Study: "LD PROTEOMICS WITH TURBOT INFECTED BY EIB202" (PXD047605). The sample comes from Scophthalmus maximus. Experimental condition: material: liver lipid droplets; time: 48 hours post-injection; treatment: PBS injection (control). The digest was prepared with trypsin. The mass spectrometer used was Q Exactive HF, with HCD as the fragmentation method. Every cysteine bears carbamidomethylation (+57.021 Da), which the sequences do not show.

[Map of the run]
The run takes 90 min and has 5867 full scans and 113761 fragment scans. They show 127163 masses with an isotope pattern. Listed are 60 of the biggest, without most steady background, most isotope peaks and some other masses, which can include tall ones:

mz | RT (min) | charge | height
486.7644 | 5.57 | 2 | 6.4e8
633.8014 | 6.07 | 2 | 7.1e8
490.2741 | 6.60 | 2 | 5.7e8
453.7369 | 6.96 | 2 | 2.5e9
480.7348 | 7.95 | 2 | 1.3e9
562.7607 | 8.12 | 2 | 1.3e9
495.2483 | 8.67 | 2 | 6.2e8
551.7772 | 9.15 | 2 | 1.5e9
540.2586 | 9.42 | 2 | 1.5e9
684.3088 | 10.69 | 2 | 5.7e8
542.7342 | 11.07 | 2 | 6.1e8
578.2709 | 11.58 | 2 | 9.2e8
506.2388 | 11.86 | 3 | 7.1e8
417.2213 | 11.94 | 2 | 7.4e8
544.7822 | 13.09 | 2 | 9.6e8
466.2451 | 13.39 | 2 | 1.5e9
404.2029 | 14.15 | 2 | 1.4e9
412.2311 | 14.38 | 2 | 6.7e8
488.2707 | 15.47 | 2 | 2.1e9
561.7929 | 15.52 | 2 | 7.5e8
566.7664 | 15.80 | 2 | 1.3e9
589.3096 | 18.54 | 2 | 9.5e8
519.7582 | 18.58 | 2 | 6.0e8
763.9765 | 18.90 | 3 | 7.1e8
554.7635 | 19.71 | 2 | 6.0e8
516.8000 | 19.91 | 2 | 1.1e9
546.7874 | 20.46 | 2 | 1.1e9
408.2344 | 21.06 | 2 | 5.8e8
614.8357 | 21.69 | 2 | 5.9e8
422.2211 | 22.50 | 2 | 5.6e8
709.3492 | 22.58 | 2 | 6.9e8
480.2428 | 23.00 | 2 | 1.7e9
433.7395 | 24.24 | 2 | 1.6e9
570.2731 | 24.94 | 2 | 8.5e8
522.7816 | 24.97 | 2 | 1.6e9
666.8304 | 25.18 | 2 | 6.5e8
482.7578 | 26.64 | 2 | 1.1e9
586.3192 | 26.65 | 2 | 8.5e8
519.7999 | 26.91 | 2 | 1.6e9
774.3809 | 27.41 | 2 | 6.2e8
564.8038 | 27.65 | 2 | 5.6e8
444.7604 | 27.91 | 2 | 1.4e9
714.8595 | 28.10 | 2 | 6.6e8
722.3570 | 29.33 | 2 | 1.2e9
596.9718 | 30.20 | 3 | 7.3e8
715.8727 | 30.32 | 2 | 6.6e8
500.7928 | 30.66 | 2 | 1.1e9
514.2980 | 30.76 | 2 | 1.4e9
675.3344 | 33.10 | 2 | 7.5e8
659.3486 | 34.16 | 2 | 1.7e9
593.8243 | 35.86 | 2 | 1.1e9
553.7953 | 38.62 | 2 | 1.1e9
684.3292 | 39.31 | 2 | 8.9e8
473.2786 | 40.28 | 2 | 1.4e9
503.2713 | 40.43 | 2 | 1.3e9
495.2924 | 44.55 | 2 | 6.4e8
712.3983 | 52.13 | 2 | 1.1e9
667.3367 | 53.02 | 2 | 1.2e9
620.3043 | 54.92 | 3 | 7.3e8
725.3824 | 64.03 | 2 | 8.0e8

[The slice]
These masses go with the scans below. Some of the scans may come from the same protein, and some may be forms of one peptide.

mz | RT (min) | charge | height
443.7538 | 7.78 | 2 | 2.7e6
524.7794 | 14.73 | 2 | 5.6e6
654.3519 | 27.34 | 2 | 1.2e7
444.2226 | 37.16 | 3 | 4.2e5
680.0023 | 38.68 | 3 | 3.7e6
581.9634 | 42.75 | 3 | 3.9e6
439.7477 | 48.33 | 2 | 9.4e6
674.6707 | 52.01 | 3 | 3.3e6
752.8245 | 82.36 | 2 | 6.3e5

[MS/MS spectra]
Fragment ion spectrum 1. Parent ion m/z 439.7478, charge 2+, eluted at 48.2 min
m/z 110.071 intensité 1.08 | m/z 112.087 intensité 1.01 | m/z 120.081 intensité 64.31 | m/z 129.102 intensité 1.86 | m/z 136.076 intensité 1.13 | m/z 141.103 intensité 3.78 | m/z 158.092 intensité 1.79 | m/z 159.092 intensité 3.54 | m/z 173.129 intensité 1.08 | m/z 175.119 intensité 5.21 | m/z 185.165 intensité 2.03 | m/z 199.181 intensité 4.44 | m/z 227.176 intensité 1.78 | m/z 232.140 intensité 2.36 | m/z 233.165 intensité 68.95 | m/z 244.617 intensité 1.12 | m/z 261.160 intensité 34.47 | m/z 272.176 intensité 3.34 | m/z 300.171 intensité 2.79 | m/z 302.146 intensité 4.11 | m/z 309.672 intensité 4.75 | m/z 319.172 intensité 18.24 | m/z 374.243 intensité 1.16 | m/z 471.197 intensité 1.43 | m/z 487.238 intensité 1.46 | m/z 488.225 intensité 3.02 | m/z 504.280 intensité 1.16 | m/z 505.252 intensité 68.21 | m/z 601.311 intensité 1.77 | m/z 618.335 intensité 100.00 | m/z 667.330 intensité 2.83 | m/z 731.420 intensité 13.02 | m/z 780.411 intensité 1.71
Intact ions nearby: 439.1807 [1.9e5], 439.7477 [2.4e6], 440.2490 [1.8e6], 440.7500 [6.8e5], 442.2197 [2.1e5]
Putative peptide: FLIWSGR, probability 98%
From: E2-induced 5 protein-like isoform 4 (fam162a, A0A2U9CVF3)
Marked peaks: 618.335 [y5+]; 233.165 [a2+]; 505.252 [y4+]; 120.081 [imm(F)]; 261.160 [b2+]; 319.172 [y3+]; 731.420 [y6+]; 175.119 [y1+]; 309.672 [y5++]; 199.181 [int. LI-CO]; 302.146 [y3-NH3+]; 159.092 [imm(W)]; 272.176 [int. IW-CO]; 488.225 [y4-NH3+]; 300.171 [int. IW]; 232.140 [y2+]; 158.092 [y1-NH3+]; 227.176 [int. LI]; 601.311 [y5-NH3+]; 487.238 [y4-H2O+]; 374.243 [b3+]; 244.617 [y4-NH3++]; 112.087 [imm(R-NH3)]

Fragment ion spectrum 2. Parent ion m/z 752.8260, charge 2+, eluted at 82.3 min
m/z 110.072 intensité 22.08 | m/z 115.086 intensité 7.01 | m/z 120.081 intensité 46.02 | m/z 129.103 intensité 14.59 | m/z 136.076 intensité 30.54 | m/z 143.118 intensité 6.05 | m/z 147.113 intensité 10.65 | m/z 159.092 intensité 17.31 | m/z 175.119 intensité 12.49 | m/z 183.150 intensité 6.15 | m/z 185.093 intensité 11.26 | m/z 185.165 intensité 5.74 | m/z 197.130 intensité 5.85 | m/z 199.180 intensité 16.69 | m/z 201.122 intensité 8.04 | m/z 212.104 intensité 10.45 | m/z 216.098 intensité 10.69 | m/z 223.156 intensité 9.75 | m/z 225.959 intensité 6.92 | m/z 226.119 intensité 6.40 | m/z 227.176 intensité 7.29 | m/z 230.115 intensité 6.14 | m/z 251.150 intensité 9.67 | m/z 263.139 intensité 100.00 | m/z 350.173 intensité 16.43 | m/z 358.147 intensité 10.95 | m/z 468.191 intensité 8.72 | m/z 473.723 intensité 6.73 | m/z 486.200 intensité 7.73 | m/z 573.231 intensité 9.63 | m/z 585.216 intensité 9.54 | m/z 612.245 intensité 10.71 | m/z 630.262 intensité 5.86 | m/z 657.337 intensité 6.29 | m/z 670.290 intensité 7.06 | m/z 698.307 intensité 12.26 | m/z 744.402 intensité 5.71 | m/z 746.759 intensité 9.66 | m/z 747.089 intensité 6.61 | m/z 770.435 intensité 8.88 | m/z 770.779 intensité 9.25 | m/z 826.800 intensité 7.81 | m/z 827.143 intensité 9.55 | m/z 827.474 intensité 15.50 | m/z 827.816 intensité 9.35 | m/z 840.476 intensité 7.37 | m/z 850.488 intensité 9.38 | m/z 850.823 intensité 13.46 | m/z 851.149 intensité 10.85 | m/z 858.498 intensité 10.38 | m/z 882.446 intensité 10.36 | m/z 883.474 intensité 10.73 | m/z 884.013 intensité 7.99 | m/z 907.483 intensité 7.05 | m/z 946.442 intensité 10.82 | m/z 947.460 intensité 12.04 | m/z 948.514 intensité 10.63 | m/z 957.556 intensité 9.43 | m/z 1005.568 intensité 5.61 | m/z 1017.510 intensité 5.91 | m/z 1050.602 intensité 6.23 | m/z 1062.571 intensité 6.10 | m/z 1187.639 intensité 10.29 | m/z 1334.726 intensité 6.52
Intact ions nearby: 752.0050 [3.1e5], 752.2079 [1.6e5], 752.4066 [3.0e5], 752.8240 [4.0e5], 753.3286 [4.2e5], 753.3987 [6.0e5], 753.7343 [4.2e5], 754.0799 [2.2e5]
Putative peptide: none found

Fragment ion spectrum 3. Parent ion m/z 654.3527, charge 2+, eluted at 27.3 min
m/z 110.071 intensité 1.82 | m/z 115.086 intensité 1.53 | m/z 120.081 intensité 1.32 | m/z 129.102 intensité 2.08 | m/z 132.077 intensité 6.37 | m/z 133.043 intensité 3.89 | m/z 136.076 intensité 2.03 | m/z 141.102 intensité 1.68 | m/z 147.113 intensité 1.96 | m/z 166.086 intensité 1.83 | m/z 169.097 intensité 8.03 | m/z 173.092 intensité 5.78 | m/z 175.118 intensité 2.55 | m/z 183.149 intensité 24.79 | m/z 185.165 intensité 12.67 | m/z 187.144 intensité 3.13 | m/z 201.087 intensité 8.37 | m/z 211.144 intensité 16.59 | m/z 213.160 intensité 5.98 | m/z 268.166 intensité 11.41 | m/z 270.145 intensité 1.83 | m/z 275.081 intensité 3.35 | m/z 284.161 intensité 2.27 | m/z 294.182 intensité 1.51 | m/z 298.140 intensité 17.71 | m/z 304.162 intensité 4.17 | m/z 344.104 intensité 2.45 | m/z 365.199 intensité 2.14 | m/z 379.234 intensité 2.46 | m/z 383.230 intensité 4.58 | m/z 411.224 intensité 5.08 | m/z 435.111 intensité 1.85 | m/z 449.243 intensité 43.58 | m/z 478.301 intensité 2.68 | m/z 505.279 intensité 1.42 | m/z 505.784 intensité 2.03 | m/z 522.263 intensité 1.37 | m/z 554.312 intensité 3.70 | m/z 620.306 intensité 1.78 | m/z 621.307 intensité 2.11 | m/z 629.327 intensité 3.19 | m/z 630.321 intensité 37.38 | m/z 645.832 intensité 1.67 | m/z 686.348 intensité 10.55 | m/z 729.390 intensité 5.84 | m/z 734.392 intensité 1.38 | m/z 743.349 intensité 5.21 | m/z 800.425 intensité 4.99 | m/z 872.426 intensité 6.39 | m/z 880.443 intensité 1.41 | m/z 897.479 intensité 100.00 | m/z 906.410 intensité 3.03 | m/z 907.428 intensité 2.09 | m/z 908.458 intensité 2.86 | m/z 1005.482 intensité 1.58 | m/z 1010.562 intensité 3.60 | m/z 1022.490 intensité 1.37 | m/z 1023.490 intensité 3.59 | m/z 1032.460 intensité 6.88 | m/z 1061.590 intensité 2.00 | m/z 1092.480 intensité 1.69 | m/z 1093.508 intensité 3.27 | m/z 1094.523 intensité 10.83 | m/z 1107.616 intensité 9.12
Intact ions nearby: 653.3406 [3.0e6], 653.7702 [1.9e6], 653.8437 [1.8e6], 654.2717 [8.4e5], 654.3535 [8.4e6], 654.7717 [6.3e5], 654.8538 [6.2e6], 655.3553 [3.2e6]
Putative peptide: AEPLPAVPAEASR, probability 99%
From: E2-induced 5 protein-like isoform 4 (fam162a, A0A2U9CVF3)
Marked peaks: 897.479 [y9+]; 449.243 [y9++]; 630.321 [y6+]; 183.149 [int. PL-CO]; 298.140 [b3+]; 211.144 [int. PL]; 268.166 [int. PAV]; 1107.616 [y11+]; 201.087 [b2+]; 169.097 [int. PA]; 729.390 [y7+]; 173.092 [a2+]; 411.224 [b4+]; 800.425 [y8+]; 383.230 [a4+]; 554.312 [y11++]; 1010.562 [y10+]; 478.301 [int. PLPAV]; 175.118 [y1+]; 379.234 [int. PLPA]; 365.199 [y7++]; 505.784 [y10++]; 270.145 [a3+]; 141.102 [int. PA-CO]

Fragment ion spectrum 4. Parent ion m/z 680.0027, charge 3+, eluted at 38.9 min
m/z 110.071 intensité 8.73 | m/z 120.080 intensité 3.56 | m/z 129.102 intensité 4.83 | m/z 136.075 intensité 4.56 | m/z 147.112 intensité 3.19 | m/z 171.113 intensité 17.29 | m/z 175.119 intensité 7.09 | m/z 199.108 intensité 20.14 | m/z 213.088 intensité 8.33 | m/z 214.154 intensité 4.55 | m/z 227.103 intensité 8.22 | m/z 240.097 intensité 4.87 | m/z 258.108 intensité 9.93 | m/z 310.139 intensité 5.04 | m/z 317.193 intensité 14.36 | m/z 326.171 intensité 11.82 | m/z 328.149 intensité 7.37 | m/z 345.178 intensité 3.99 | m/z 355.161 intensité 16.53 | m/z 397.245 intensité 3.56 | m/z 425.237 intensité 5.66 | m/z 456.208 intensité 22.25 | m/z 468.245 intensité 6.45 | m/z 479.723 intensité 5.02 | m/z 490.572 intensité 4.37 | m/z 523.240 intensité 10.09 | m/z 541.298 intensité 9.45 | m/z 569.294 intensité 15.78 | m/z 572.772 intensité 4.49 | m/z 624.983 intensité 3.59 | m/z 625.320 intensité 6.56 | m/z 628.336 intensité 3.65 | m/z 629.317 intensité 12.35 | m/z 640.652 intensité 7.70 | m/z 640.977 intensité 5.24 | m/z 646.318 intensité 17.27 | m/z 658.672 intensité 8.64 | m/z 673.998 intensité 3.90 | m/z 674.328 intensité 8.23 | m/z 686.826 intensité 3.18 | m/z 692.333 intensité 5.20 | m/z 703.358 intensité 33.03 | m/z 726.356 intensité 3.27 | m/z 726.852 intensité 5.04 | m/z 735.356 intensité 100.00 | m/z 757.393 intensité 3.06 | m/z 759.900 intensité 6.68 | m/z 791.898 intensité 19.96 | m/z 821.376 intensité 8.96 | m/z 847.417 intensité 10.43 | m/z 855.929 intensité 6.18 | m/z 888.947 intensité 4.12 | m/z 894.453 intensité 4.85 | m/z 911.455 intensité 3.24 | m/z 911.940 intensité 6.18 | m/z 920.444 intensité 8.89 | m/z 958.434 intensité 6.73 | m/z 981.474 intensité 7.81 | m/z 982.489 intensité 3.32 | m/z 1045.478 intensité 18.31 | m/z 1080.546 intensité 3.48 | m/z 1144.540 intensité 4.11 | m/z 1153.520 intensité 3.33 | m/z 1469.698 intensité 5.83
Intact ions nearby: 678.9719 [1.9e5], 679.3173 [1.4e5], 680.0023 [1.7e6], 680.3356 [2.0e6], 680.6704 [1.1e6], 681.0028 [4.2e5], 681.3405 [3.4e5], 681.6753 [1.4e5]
Putative peptide: TPEQIPDLVSHEM[+15.9949]IDAAR, probability 99%
From: E2-induced 5 protein-like isoform 4 (fam162a, A0A2U9CVF3)
Marked peaks: 735.356 [y13++]; 703.358 [y13-CH4SO++]; 456.208 [b4+]; 199.108 [b2+]; 791.898 [y14++]; 1045.478 [y9+]; 171.113 [a2+]; 646.318 [y17+++]; 355.161 [int. PEQ]; 569.294 [b5+]; 317.193 [y3+]; 629.317 [y11++]; 326.171 [int. IPD]; 847.417 [y15-NH3++]; 523.240 [y9++]; 258.108 [int. EQ]; 541.298 [a5+]; 821.376 [y7+]; 920.444 [y16++]; 110.071 [imm(H)]; 658.672 [precursor-CH4SO+++]; 213.088 [int. PD]; 674.328 [precursor-NH3+++]; 227.103 [int. PE]; 981.474 [y9-CH4SO+]; 328.149 [b3+]; 175.119 [y1+]; 958.434 [y8+]; 759.900 [y14-CH4SO++]; 468.245 [int. PEQI]; 855.929 [y15++]; 911.940 [y16-NH3++]; 1469.698 [y13+]; 425.237 [int. PDLV]; 692.333 [y6+]; 310.139 [b3-H2O+]; 726.852 [y13-NH3++]; 479.723 [y8++]; 240.097 [int. EQ-H2O]; 894.453 [b8+]; 572.772 [y10++]; 1144.540 [y10+]; 673.998 [precursor-H2O+++]; 628.336 [y6-CH4SO+]; 1080.546 [b10+]; 726.356 [y13-H2O++]; 911.455 [y16-H2O++]; 686.826 [y12++]

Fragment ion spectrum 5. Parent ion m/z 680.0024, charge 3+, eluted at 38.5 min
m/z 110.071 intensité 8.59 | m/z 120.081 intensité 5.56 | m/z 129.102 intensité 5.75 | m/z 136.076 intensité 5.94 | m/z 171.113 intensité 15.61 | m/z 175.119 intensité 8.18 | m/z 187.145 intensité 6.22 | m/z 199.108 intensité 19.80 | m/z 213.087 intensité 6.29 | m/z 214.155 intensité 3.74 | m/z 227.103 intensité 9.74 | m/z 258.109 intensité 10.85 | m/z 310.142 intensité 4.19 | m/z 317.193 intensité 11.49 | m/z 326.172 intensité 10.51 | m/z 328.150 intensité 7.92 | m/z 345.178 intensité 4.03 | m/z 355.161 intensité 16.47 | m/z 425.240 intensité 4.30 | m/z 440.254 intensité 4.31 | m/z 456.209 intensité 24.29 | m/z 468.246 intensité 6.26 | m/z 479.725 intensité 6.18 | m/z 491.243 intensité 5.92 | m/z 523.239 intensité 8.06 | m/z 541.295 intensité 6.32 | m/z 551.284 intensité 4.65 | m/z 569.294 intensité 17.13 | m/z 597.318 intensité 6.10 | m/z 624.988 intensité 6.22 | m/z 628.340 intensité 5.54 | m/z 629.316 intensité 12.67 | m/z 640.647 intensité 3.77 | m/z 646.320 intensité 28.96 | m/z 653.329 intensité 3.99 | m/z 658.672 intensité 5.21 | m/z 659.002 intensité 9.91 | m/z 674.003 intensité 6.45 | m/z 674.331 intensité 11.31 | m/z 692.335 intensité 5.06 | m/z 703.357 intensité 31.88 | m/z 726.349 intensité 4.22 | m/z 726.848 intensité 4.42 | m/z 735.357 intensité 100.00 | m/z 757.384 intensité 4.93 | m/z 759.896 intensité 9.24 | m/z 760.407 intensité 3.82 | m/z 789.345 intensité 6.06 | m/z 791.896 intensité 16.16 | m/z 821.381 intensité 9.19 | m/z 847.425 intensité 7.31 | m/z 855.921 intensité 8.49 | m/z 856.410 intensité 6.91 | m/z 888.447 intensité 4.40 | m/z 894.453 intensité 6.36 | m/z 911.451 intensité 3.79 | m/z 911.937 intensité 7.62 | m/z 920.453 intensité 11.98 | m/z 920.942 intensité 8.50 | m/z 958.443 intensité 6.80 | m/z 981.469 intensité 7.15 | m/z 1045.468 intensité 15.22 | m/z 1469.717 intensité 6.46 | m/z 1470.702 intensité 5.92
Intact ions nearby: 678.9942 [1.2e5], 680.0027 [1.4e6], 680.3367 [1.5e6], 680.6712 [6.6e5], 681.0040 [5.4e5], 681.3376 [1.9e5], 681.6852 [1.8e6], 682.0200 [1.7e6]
The same precursor as scan 4 and at about the same time. Shared peaks include scan 4's y9++, y11++, y13+, y13++, y14++, y15++, y16++ and y17+++.
Putative peptide: TPEQIPDLVSHEM[+15.9949]IDAAR, probability 99%
From: E2-induced 5 protein-like isoform 4 (fam162a, A0A2U9CVF3)
Marked peaks: 735.357 [y13++]; 703.357 [y13-CH4SO++]; 646.320 [y17+++]; 456.209 [b4+]; 199.108 [b2+]; 569.294 [b5+]; 355.161 [int. PEQ]; 791.896 [y14++]; 171.113 [a2+]; 1045.468 [y9+]; 629.316 [y11++]; 920.453 [y16++]; 317.193 [y3+]; 674.331 [precursor-NH3+++]; 258.109 [int. EQ]; 326.172 [int. IPD]; 659.002 [precursor-CH4SO+++ 13C]; 227.103 [int. PE]; 759.896 [y14-CH4SO++]; 821.381 [y7+]; 110.071 [imm(H)]; 855.921 [y15++]; 175.119 [y1+]; 523.239 [y9++]; 328.150 [b3+]; 911.937 [y16-NH3++]; 847.425 [y15-NH3++]; 981.469 [y9-CH4SO+]; 958.443 [y8+]; 1469.717 [y13+]; 674.003 [precursor-H2O+++]; 894.453 [b8+]; 541.295 [a5+]; 213.087 [int. PD]; 468.246 [int. PEQI]; 479.725 [y8++]; 597.318 [y11-CH4SO++]; 491.243 [y9-CH4SO++]; 628.340 [y6-CH4SO+]; 658.672 [precursor-CH4SO+++]; 692.335 [y6+]; 757.384 [y7-CH4SO+]; 551.284 [b5-H2O+]; 726.848 [y13-NH3++]; 888.447 [y16-CH4SO++]; 425.240 [int. PDLV]; 726.349 [y13-H2O++]; 310.142 [b3-H2O+]; 911.451 [y16-H2O++]

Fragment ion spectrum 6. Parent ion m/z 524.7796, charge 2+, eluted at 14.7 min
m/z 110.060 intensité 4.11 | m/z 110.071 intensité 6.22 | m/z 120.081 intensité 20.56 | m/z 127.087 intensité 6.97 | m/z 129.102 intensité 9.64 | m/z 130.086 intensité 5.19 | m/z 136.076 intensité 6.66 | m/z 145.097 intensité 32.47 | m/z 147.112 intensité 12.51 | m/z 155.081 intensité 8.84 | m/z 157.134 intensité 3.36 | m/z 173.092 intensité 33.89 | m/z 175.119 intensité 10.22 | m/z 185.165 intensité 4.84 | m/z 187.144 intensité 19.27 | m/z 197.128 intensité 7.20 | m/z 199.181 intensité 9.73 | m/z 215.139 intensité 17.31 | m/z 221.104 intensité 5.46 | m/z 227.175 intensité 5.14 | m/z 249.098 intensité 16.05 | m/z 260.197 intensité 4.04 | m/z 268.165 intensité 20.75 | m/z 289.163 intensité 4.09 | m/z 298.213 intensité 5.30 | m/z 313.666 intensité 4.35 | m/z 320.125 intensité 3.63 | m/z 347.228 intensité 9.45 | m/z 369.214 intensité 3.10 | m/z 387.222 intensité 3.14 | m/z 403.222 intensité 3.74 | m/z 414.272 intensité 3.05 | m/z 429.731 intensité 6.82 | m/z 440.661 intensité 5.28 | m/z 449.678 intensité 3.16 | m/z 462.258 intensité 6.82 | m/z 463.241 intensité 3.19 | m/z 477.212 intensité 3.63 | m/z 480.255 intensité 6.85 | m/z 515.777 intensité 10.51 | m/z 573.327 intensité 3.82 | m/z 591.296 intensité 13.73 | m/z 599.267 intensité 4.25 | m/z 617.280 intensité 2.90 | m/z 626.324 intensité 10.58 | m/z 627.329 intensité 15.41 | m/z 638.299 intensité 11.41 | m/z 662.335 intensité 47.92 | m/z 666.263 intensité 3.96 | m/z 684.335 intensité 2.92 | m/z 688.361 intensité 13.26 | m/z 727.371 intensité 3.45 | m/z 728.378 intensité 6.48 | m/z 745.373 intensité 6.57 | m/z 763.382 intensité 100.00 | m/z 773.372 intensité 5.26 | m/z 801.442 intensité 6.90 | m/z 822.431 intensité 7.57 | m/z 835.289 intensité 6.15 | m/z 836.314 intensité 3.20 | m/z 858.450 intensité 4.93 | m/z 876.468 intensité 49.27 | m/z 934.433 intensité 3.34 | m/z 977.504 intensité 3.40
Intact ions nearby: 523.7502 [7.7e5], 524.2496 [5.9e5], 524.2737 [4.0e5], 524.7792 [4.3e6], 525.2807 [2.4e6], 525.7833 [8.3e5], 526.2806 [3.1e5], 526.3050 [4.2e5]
Putative peptide: ATLTAEDSLK, probability 99%
From: Apolipoprotein A-IV (LOC118292154, A0A2U9CXX4)
Marked peaks: 763.382 [y7+]; 876.468 [y8+]; 662.335 [y6+]; 173.092 [b2+]; 145.097 [a2+]; 268.165 [b3-H2O+]; 187.144 [int. TL-CO]; 215.139 [int. TL]; 591.296 [y5+]; 147.112 [y1+]; 515.777 [precursor-H2O++]; 129.102 [y1-H2O+]; 347.228 [y3+]; 155.081 [b2-H2O+]; 197.128 [int. TL-H2O]; 480.255 [y9-H2O++]; 429.731 [y8-H2O++]; 462.258 [y4+]; 745.373 [y7-H2O+]; 130.086 [y1-NH3+]; 858.450 [y8-H2O+]; 260.197 [y2+]; 977.504 [y9+]; 387.222 [b4+]; 369.214 [b4-H2O+]

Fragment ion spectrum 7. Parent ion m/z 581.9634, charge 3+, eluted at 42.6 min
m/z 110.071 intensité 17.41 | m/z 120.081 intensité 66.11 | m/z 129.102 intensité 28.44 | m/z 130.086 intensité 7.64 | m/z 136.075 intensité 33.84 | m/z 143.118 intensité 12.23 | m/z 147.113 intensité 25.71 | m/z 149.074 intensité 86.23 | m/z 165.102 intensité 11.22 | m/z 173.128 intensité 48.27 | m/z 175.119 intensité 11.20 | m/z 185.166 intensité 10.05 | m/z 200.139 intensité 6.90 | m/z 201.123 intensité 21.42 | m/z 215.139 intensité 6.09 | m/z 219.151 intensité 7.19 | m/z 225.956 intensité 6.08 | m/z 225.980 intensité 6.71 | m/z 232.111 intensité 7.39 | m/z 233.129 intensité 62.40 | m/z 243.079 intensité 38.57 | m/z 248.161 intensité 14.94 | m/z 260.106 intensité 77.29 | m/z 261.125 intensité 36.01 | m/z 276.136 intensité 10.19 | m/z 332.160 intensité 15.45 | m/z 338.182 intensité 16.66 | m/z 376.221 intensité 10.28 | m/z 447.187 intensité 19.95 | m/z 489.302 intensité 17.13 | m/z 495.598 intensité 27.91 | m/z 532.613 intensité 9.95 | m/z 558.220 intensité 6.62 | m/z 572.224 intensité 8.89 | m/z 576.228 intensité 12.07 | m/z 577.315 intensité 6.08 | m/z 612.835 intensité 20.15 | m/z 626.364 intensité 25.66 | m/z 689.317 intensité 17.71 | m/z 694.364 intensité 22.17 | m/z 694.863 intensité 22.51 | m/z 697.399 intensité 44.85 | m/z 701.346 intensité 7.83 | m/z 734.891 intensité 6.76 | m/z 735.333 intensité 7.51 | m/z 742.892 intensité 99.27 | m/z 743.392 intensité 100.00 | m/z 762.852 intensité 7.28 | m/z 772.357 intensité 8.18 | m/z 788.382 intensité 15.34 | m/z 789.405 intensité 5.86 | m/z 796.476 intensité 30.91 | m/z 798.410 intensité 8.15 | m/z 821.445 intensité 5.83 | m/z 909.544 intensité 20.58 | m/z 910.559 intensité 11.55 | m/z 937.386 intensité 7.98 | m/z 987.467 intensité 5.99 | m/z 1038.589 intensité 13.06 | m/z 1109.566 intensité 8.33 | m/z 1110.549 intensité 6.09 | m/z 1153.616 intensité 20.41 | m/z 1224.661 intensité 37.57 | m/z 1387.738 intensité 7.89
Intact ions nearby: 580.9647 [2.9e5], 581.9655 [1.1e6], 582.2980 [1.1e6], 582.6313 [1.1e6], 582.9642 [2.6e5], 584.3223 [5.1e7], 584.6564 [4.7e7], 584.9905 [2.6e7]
Putative peptide: MQPYADELVAHLQTK, probability 99%
From: Apolipoprotein A-IV (LOC118292154, A0A2U9CXX4)
Marked peaks: 743.392 [y13++ 13C]; 742.892 [y13++]; 260.106 [b2+]; 233.129 [int. PY-CO]; 697.399 [y6+]; 243.079 [b2-NH3+]; 1224.661 [y11+]; 261.125 [int. PY]; 136.075 [imm(Y)]; 796.476 [y7+]; 129.102 [y1-H2O+]; 495.598 [y13+++]; 147.113 [y1+]; 626.364 [y5+]; 694.863 [y12++ 13C]; 694.364 [y12++]; 909.544 [y8+]; 1153.616 [y10+]; 612.835 [y11++]; 447.187 [int. PYAD]; 689.317 [int. PYADEL]; 110.071 [imm(H)]; 489.302 [y4+]; 332.160 [int. PYA]; 248.161 [y2+]; 1038.589 [y9+]; 576.228 [int. PYADE]; 376.221 [y3+]; 798.410 [y14-NH3++]; 1387.738 [y12+]; 130.086 [y1-NH3+]; 232.111 [a2+]; 577.315 [y10++]

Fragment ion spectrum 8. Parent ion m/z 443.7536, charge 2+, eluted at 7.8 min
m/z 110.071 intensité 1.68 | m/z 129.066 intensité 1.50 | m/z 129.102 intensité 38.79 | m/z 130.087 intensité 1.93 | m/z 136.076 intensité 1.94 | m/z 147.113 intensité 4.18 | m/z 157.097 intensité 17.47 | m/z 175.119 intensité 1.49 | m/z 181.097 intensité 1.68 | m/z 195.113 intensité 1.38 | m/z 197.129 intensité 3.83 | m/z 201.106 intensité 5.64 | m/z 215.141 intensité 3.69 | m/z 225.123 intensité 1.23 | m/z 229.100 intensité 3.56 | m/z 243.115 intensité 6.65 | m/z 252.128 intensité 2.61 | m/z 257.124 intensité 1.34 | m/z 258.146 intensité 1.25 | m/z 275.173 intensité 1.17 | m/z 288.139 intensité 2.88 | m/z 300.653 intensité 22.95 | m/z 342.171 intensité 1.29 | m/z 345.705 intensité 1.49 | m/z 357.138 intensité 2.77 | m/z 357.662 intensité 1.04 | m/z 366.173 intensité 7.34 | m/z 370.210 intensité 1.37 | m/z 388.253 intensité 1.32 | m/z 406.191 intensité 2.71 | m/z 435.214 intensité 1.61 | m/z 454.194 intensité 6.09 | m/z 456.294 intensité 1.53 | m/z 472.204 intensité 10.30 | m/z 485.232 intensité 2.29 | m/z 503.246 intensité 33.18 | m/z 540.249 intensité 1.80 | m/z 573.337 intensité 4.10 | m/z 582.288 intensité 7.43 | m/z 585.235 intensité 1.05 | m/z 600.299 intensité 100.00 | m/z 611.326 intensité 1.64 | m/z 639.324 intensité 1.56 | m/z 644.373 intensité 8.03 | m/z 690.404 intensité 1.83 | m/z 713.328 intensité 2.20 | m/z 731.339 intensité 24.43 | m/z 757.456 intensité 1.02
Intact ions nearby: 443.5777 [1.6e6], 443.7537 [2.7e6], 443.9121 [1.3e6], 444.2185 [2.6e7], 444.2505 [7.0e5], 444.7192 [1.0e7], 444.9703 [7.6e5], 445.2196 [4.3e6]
Putative peptide: ELAGQIQK, probability 90%
From: RNA helicase (eif4a3, A0A8D3BRX3)
Marked peaks: 129.102 [y1-H2O+]; 644.373 [y6+]; 147.113 [y1+]; 573.337 [y5+]; 215.141 [a2+]; 130.087 [y1-NH3+]; 388.253 [y3+]; 258.146 [y2-NH3+]; 225.123 [b2-H2O+]; 275.173 [y2+]; 757.456 [y7+]
Probably co-isolated: GVMPPGSDK (2+, m/z 444.22): 157.097 [b2+]; 288.139 [b3+]; 406.191 [y4+]; 503.246 [y5+]; 600.299 [y6+]; 731.339 [y7+]

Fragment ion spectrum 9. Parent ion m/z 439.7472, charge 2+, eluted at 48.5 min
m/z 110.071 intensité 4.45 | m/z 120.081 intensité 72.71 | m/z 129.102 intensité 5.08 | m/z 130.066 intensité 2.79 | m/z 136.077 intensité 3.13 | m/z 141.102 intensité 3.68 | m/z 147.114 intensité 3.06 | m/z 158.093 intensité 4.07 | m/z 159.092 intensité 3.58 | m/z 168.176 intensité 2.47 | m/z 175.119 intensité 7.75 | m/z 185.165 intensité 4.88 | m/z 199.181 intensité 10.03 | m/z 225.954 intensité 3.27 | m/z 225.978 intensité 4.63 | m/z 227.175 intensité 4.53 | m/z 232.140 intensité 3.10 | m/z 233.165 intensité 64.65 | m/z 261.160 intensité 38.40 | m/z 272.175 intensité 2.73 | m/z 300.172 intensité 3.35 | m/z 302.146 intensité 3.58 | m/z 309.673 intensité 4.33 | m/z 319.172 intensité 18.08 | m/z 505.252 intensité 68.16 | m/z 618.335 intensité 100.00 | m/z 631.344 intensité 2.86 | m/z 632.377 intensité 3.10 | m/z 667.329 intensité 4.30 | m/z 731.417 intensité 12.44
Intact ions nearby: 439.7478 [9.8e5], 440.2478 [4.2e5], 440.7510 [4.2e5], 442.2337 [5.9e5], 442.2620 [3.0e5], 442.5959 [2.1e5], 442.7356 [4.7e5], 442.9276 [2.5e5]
Same precursor as scan 1 and at about the same time. The peaks in common include scan 1's b2+, y1+, y2+, y3+, y4+, y5+, y5++ and y6+.
Putative peptide: FLIWSGR, probability 98%
From: E2-induced 5 protein-like isoform 4 (fam162a, A0A2U9CVF3)
Marked peaks: 618.335 [y5+]; 120.081 [imm(F)]; 505.252 [y4+]; 233.165 [a2+]; 261.160 [b2+]; 319.172 [y3+]; 731.417 [y6+]; 199.181 [int. LI-CO]; 175.119 [y1+]; 227.175 [int. LI]; 309.673 [y5++]; 158.093 [y1-NH3+]; 302.146 [y3-NH3+]; 159.092 [imm(W)]; 300.172 [int. IW]; 232.140 [y2+]; 272.175 [int. IW-CO]

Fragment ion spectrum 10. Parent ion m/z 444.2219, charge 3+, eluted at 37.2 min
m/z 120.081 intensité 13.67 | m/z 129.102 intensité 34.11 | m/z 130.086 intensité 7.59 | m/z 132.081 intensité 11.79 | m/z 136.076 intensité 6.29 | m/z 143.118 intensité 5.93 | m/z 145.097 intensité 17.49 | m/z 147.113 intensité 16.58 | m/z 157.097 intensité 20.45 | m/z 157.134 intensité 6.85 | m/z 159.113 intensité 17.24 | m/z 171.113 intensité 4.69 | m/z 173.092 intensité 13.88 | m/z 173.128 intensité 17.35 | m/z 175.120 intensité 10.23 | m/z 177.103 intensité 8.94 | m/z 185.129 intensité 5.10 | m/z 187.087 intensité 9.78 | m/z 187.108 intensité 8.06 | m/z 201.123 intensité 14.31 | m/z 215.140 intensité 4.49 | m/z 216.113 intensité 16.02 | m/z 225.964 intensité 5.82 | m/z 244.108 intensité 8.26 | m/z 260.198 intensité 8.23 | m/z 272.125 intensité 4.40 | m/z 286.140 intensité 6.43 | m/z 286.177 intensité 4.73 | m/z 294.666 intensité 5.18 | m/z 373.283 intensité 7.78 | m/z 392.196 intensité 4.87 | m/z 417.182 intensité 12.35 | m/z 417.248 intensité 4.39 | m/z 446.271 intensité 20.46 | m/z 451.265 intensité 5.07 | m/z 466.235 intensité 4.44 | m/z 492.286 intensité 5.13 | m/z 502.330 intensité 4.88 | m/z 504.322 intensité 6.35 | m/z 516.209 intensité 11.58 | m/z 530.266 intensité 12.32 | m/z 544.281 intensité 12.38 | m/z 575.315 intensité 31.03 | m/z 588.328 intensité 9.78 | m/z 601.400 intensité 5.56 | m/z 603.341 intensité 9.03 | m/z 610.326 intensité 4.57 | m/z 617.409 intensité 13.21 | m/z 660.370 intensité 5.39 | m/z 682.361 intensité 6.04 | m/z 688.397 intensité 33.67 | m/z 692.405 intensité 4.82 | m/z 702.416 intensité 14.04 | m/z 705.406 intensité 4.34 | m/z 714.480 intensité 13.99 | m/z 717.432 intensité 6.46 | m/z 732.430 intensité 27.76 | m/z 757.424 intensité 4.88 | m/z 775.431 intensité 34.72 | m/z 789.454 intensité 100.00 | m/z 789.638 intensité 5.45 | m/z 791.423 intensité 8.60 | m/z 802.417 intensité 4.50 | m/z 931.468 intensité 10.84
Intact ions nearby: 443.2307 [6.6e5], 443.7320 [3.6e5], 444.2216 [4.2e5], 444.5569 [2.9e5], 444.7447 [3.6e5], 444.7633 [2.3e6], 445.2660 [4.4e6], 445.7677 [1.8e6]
Putative peptide: GWGVEDVHLYR, probability 90%
From: Hexosyltransferase (csgalnact2, A0A2U9CCY4)
Marked peaks: 216.113 [a2+]; 544.281 [y9++]; 931.468 [y7+]; 175.120 [y1+]; 588.328 [y4+]; 244.108 [b2+]; 136.076 [imm(Y)]; 294.666 [y4++]; 451.265 [y3+]; 802.417 [y6+]; 466.235 [y7++]

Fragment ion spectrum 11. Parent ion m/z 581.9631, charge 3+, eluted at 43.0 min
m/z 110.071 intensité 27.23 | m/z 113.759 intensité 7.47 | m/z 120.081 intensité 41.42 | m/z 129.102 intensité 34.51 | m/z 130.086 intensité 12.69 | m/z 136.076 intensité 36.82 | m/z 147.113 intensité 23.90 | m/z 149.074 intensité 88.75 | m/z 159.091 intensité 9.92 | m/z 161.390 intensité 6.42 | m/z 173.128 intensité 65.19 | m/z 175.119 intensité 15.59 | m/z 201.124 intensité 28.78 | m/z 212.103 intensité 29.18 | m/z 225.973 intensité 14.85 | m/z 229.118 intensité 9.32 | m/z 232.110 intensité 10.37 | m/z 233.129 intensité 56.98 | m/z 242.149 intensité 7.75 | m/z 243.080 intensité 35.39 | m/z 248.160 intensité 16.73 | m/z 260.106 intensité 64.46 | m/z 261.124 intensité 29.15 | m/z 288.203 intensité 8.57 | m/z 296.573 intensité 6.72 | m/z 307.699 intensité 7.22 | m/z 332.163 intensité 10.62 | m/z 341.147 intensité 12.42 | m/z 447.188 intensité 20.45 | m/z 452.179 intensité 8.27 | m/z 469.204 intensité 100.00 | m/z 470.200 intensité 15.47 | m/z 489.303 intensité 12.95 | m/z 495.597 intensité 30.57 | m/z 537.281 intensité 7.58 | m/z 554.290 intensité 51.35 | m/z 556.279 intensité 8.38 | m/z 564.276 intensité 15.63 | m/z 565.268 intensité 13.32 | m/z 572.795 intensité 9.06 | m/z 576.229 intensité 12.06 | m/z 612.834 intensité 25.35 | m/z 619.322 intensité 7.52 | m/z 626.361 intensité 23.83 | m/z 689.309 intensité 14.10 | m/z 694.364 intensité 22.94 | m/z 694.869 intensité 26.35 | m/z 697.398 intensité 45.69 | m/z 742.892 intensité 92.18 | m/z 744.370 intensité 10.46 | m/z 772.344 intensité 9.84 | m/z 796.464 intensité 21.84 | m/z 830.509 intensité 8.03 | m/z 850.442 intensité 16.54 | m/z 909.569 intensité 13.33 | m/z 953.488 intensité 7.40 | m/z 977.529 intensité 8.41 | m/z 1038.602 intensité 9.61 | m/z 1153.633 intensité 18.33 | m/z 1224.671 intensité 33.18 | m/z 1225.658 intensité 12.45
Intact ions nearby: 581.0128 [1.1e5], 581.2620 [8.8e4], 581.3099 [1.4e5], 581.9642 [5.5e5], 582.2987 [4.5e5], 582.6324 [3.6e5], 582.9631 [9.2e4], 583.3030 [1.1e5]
Same precursor as scan 7 and at about the same time. Shared peaks include that scan's y7+, y9+, y10+, y11+, y11++, y12++, y13++ and y13+++.
Putative peptide: MQPYADELVAHLQTK, probability 99%
From: Apolipoprotein A-IV (LOC118292154, A0A2U9CXX4)
Marked peaks: 742.892 [y13++]; 260.106 [b2+]; 697.398 [y6+]; 136.076 [imm(Y)]; 243.080 [b2-NH3+]; 129.102 [y1-H2O+]; 1224.671 [y11+]; 495.597 [y13+++]; 110.071 [imm(H)]; 694.869 [y12++ 13C]; 612.834 [y11++]; 147.113 [y1+]; 626.361 [y5+]; 694.364 [y12++]; 796.464 [y7+]; 447.188 [int. PYAD]; 1153.633 [y10+]; 248.160 [y2+]; 689.309 [int. PYADEL]; 489.303 [y4+]; 130.086 [y1-NH3+]; 576.229 [int. PYADE]; 232.110 [a2+]; 1038.602 [y9+]

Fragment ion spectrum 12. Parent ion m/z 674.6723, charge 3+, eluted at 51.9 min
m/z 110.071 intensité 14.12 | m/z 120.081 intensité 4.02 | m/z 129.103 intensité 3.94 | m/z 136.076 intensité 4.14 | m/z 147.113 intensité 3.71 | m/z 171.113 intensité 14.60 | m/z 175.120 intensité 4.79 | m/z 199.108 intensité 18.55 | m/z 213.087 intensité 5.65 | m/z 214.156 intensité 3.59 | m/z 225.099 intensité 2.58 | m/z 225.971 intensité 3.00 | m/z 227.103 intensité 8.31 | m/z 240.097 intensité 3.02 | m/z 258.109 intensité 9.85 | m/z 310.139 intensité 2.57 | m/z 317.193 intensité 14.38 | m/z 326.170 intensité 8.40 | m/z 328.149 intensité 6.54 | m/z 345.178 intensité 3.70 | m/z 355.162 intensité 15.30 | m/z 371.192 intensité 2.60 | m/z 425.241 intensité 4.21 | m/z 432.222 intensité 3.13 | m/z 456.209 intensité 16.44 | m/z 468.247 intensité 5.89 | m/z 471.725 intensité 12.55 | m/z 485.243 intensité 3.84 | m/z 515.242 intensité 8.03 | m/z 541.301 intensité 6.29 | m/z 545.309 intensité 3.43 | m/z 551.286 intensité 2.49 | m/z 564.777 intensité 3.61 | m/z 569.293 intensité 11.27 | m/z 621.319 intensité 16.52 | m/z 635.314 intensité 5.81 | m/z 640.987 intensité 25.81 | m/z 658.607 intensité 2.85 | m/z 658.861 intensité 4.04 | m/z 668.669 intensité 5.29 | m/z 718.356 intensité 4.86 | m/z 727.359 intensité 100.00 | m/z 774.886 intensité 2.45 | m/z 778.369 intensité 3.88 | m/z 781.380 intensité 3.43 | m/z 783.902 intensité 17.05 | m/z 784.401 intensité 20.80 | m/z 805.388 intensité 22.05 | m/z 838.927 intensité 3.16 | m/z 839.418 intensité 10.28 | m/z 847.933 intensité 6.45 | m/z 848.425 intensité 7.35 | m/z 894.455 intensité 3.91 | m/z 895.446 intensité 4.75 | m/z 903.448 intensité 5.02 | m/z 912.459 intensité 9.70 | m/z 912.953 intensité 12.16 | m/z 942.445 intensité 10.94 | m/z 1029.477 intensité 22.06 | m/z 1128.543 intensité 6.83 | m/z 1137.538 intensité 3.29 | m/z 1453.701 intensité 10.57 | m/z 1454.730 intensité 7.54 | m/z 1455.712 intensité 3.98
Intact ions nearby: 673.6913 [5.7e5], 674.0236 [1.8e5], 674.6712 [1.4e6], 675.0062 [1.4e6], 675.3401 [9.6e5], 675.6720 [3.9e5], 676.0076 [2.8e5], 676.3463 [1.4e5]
Relative to scan 5, this peptide measures about 15.99 Da lighter. Shared peaks include scan 5's b2+, b3+, b4+, b5+, b8+, y1+ and y3+. Moved by the same mass, divided by the ion's charge: that scan's y7+ to 805.388, y8+ to 942.445, y8++ to 471.725, y9+ to 1029.477, y9++ to 515.242.
Putative peptide: TPEQIPDLVSHEMIDAAR, probability 99%
From: E2-induced 5 protein-like isoform 4 (fam162a, A0A2U9CVF3)
Marked peaks: 727.359 [y13++]; 640.987 [y17+++]; 1029.477 [y9+]; 805.388 [y7+]; 784.401 [y14++ 13C]; 199.108 [b2+]; 783.902 [y14++]; 621.319 [y11++]; 456.209 [b4+]; 355.162 [int. PEQ]; 171.113 [a2+]; 317.193 [y3+]; 110.071 [imm(H)]; 471.725 [y8++]; 569.293 [b5+]; 942.445 [y8+]; 1453.701 [y13+]; 839.418 [y15-NH3++]; 258.109 [int. EQ]; 912.459 [y16++]; 326.170 [int. IPD]; 227.103 [int. PE]; 515.242 [y9++]; 1128.543 [y10+]; 328.149 [b3+]; 847.933 [y15++]; 541.301 [a5+]; 468.247 [int. PEQI]; 213.087 [int. PD]; 668.669 [precursor-H2O+++]; 903.448 [y16-H2O++]; 718.356 [y13-H2O++]; 175.120 [y1+]; 425.241 [int. PDLV]; 894.455 [b8+]; 564.777 [y10++]; 545.309 [y5+]; 781.380 [b7+]; 838.927 [y15-H2O++]; 432.222 [y4+]; 240.097 [int. EQ-H2O]; 371.192 [int. EQI]; 225.099 [int. SH]; 310.139 [b3-H2O+]; 551.286 [b5-H2O+]

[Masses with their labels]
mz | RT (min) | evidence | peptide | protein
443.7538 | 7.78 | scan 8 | ELAGQIQK | eif4a3
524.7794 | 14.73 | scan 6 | ATLTAEDSLK | Apolipoprotein A-IV (A0A2U9CXX4)
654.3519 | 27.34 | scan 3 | AEPLPAVPAEASR | fam162a
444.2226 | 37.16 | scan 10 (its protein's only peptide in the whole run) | GWGVEDVHLYR | csgalnact2 (rests on one peptide)
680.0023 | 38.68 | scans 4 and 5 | TPEQIPDLVSHEM[+15.9949]IDAAR | fam162a
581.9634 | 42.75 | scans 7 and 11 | MQPYADELVAHLQTK | Apolipoprotein A-IV (A0A2U9CXX4)
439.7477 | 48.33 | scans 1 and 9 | FLIWSGR | fam162a
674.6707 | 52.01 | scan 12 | TPEQIPDLVSHEMIDAAR | fam162a
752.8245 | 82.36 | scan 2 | not assigned | -

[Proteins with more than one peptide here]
- Scans 1, 3, 4, 5, 9 and 12: 3 peptides of E2-induced 5 protein-like isoform 4 (fam162a, A0A2U9CVF3). These scans cover residues 38-50, 67-73 and 76-93 of its 159 residues.
- Scans 6, 7 and 11: 2 peptides of Apolipoprotein A-IV (LOC118292154, A0A2U9CXX4). These scans cover residues 94-103 and 169-183 of its 307 residues.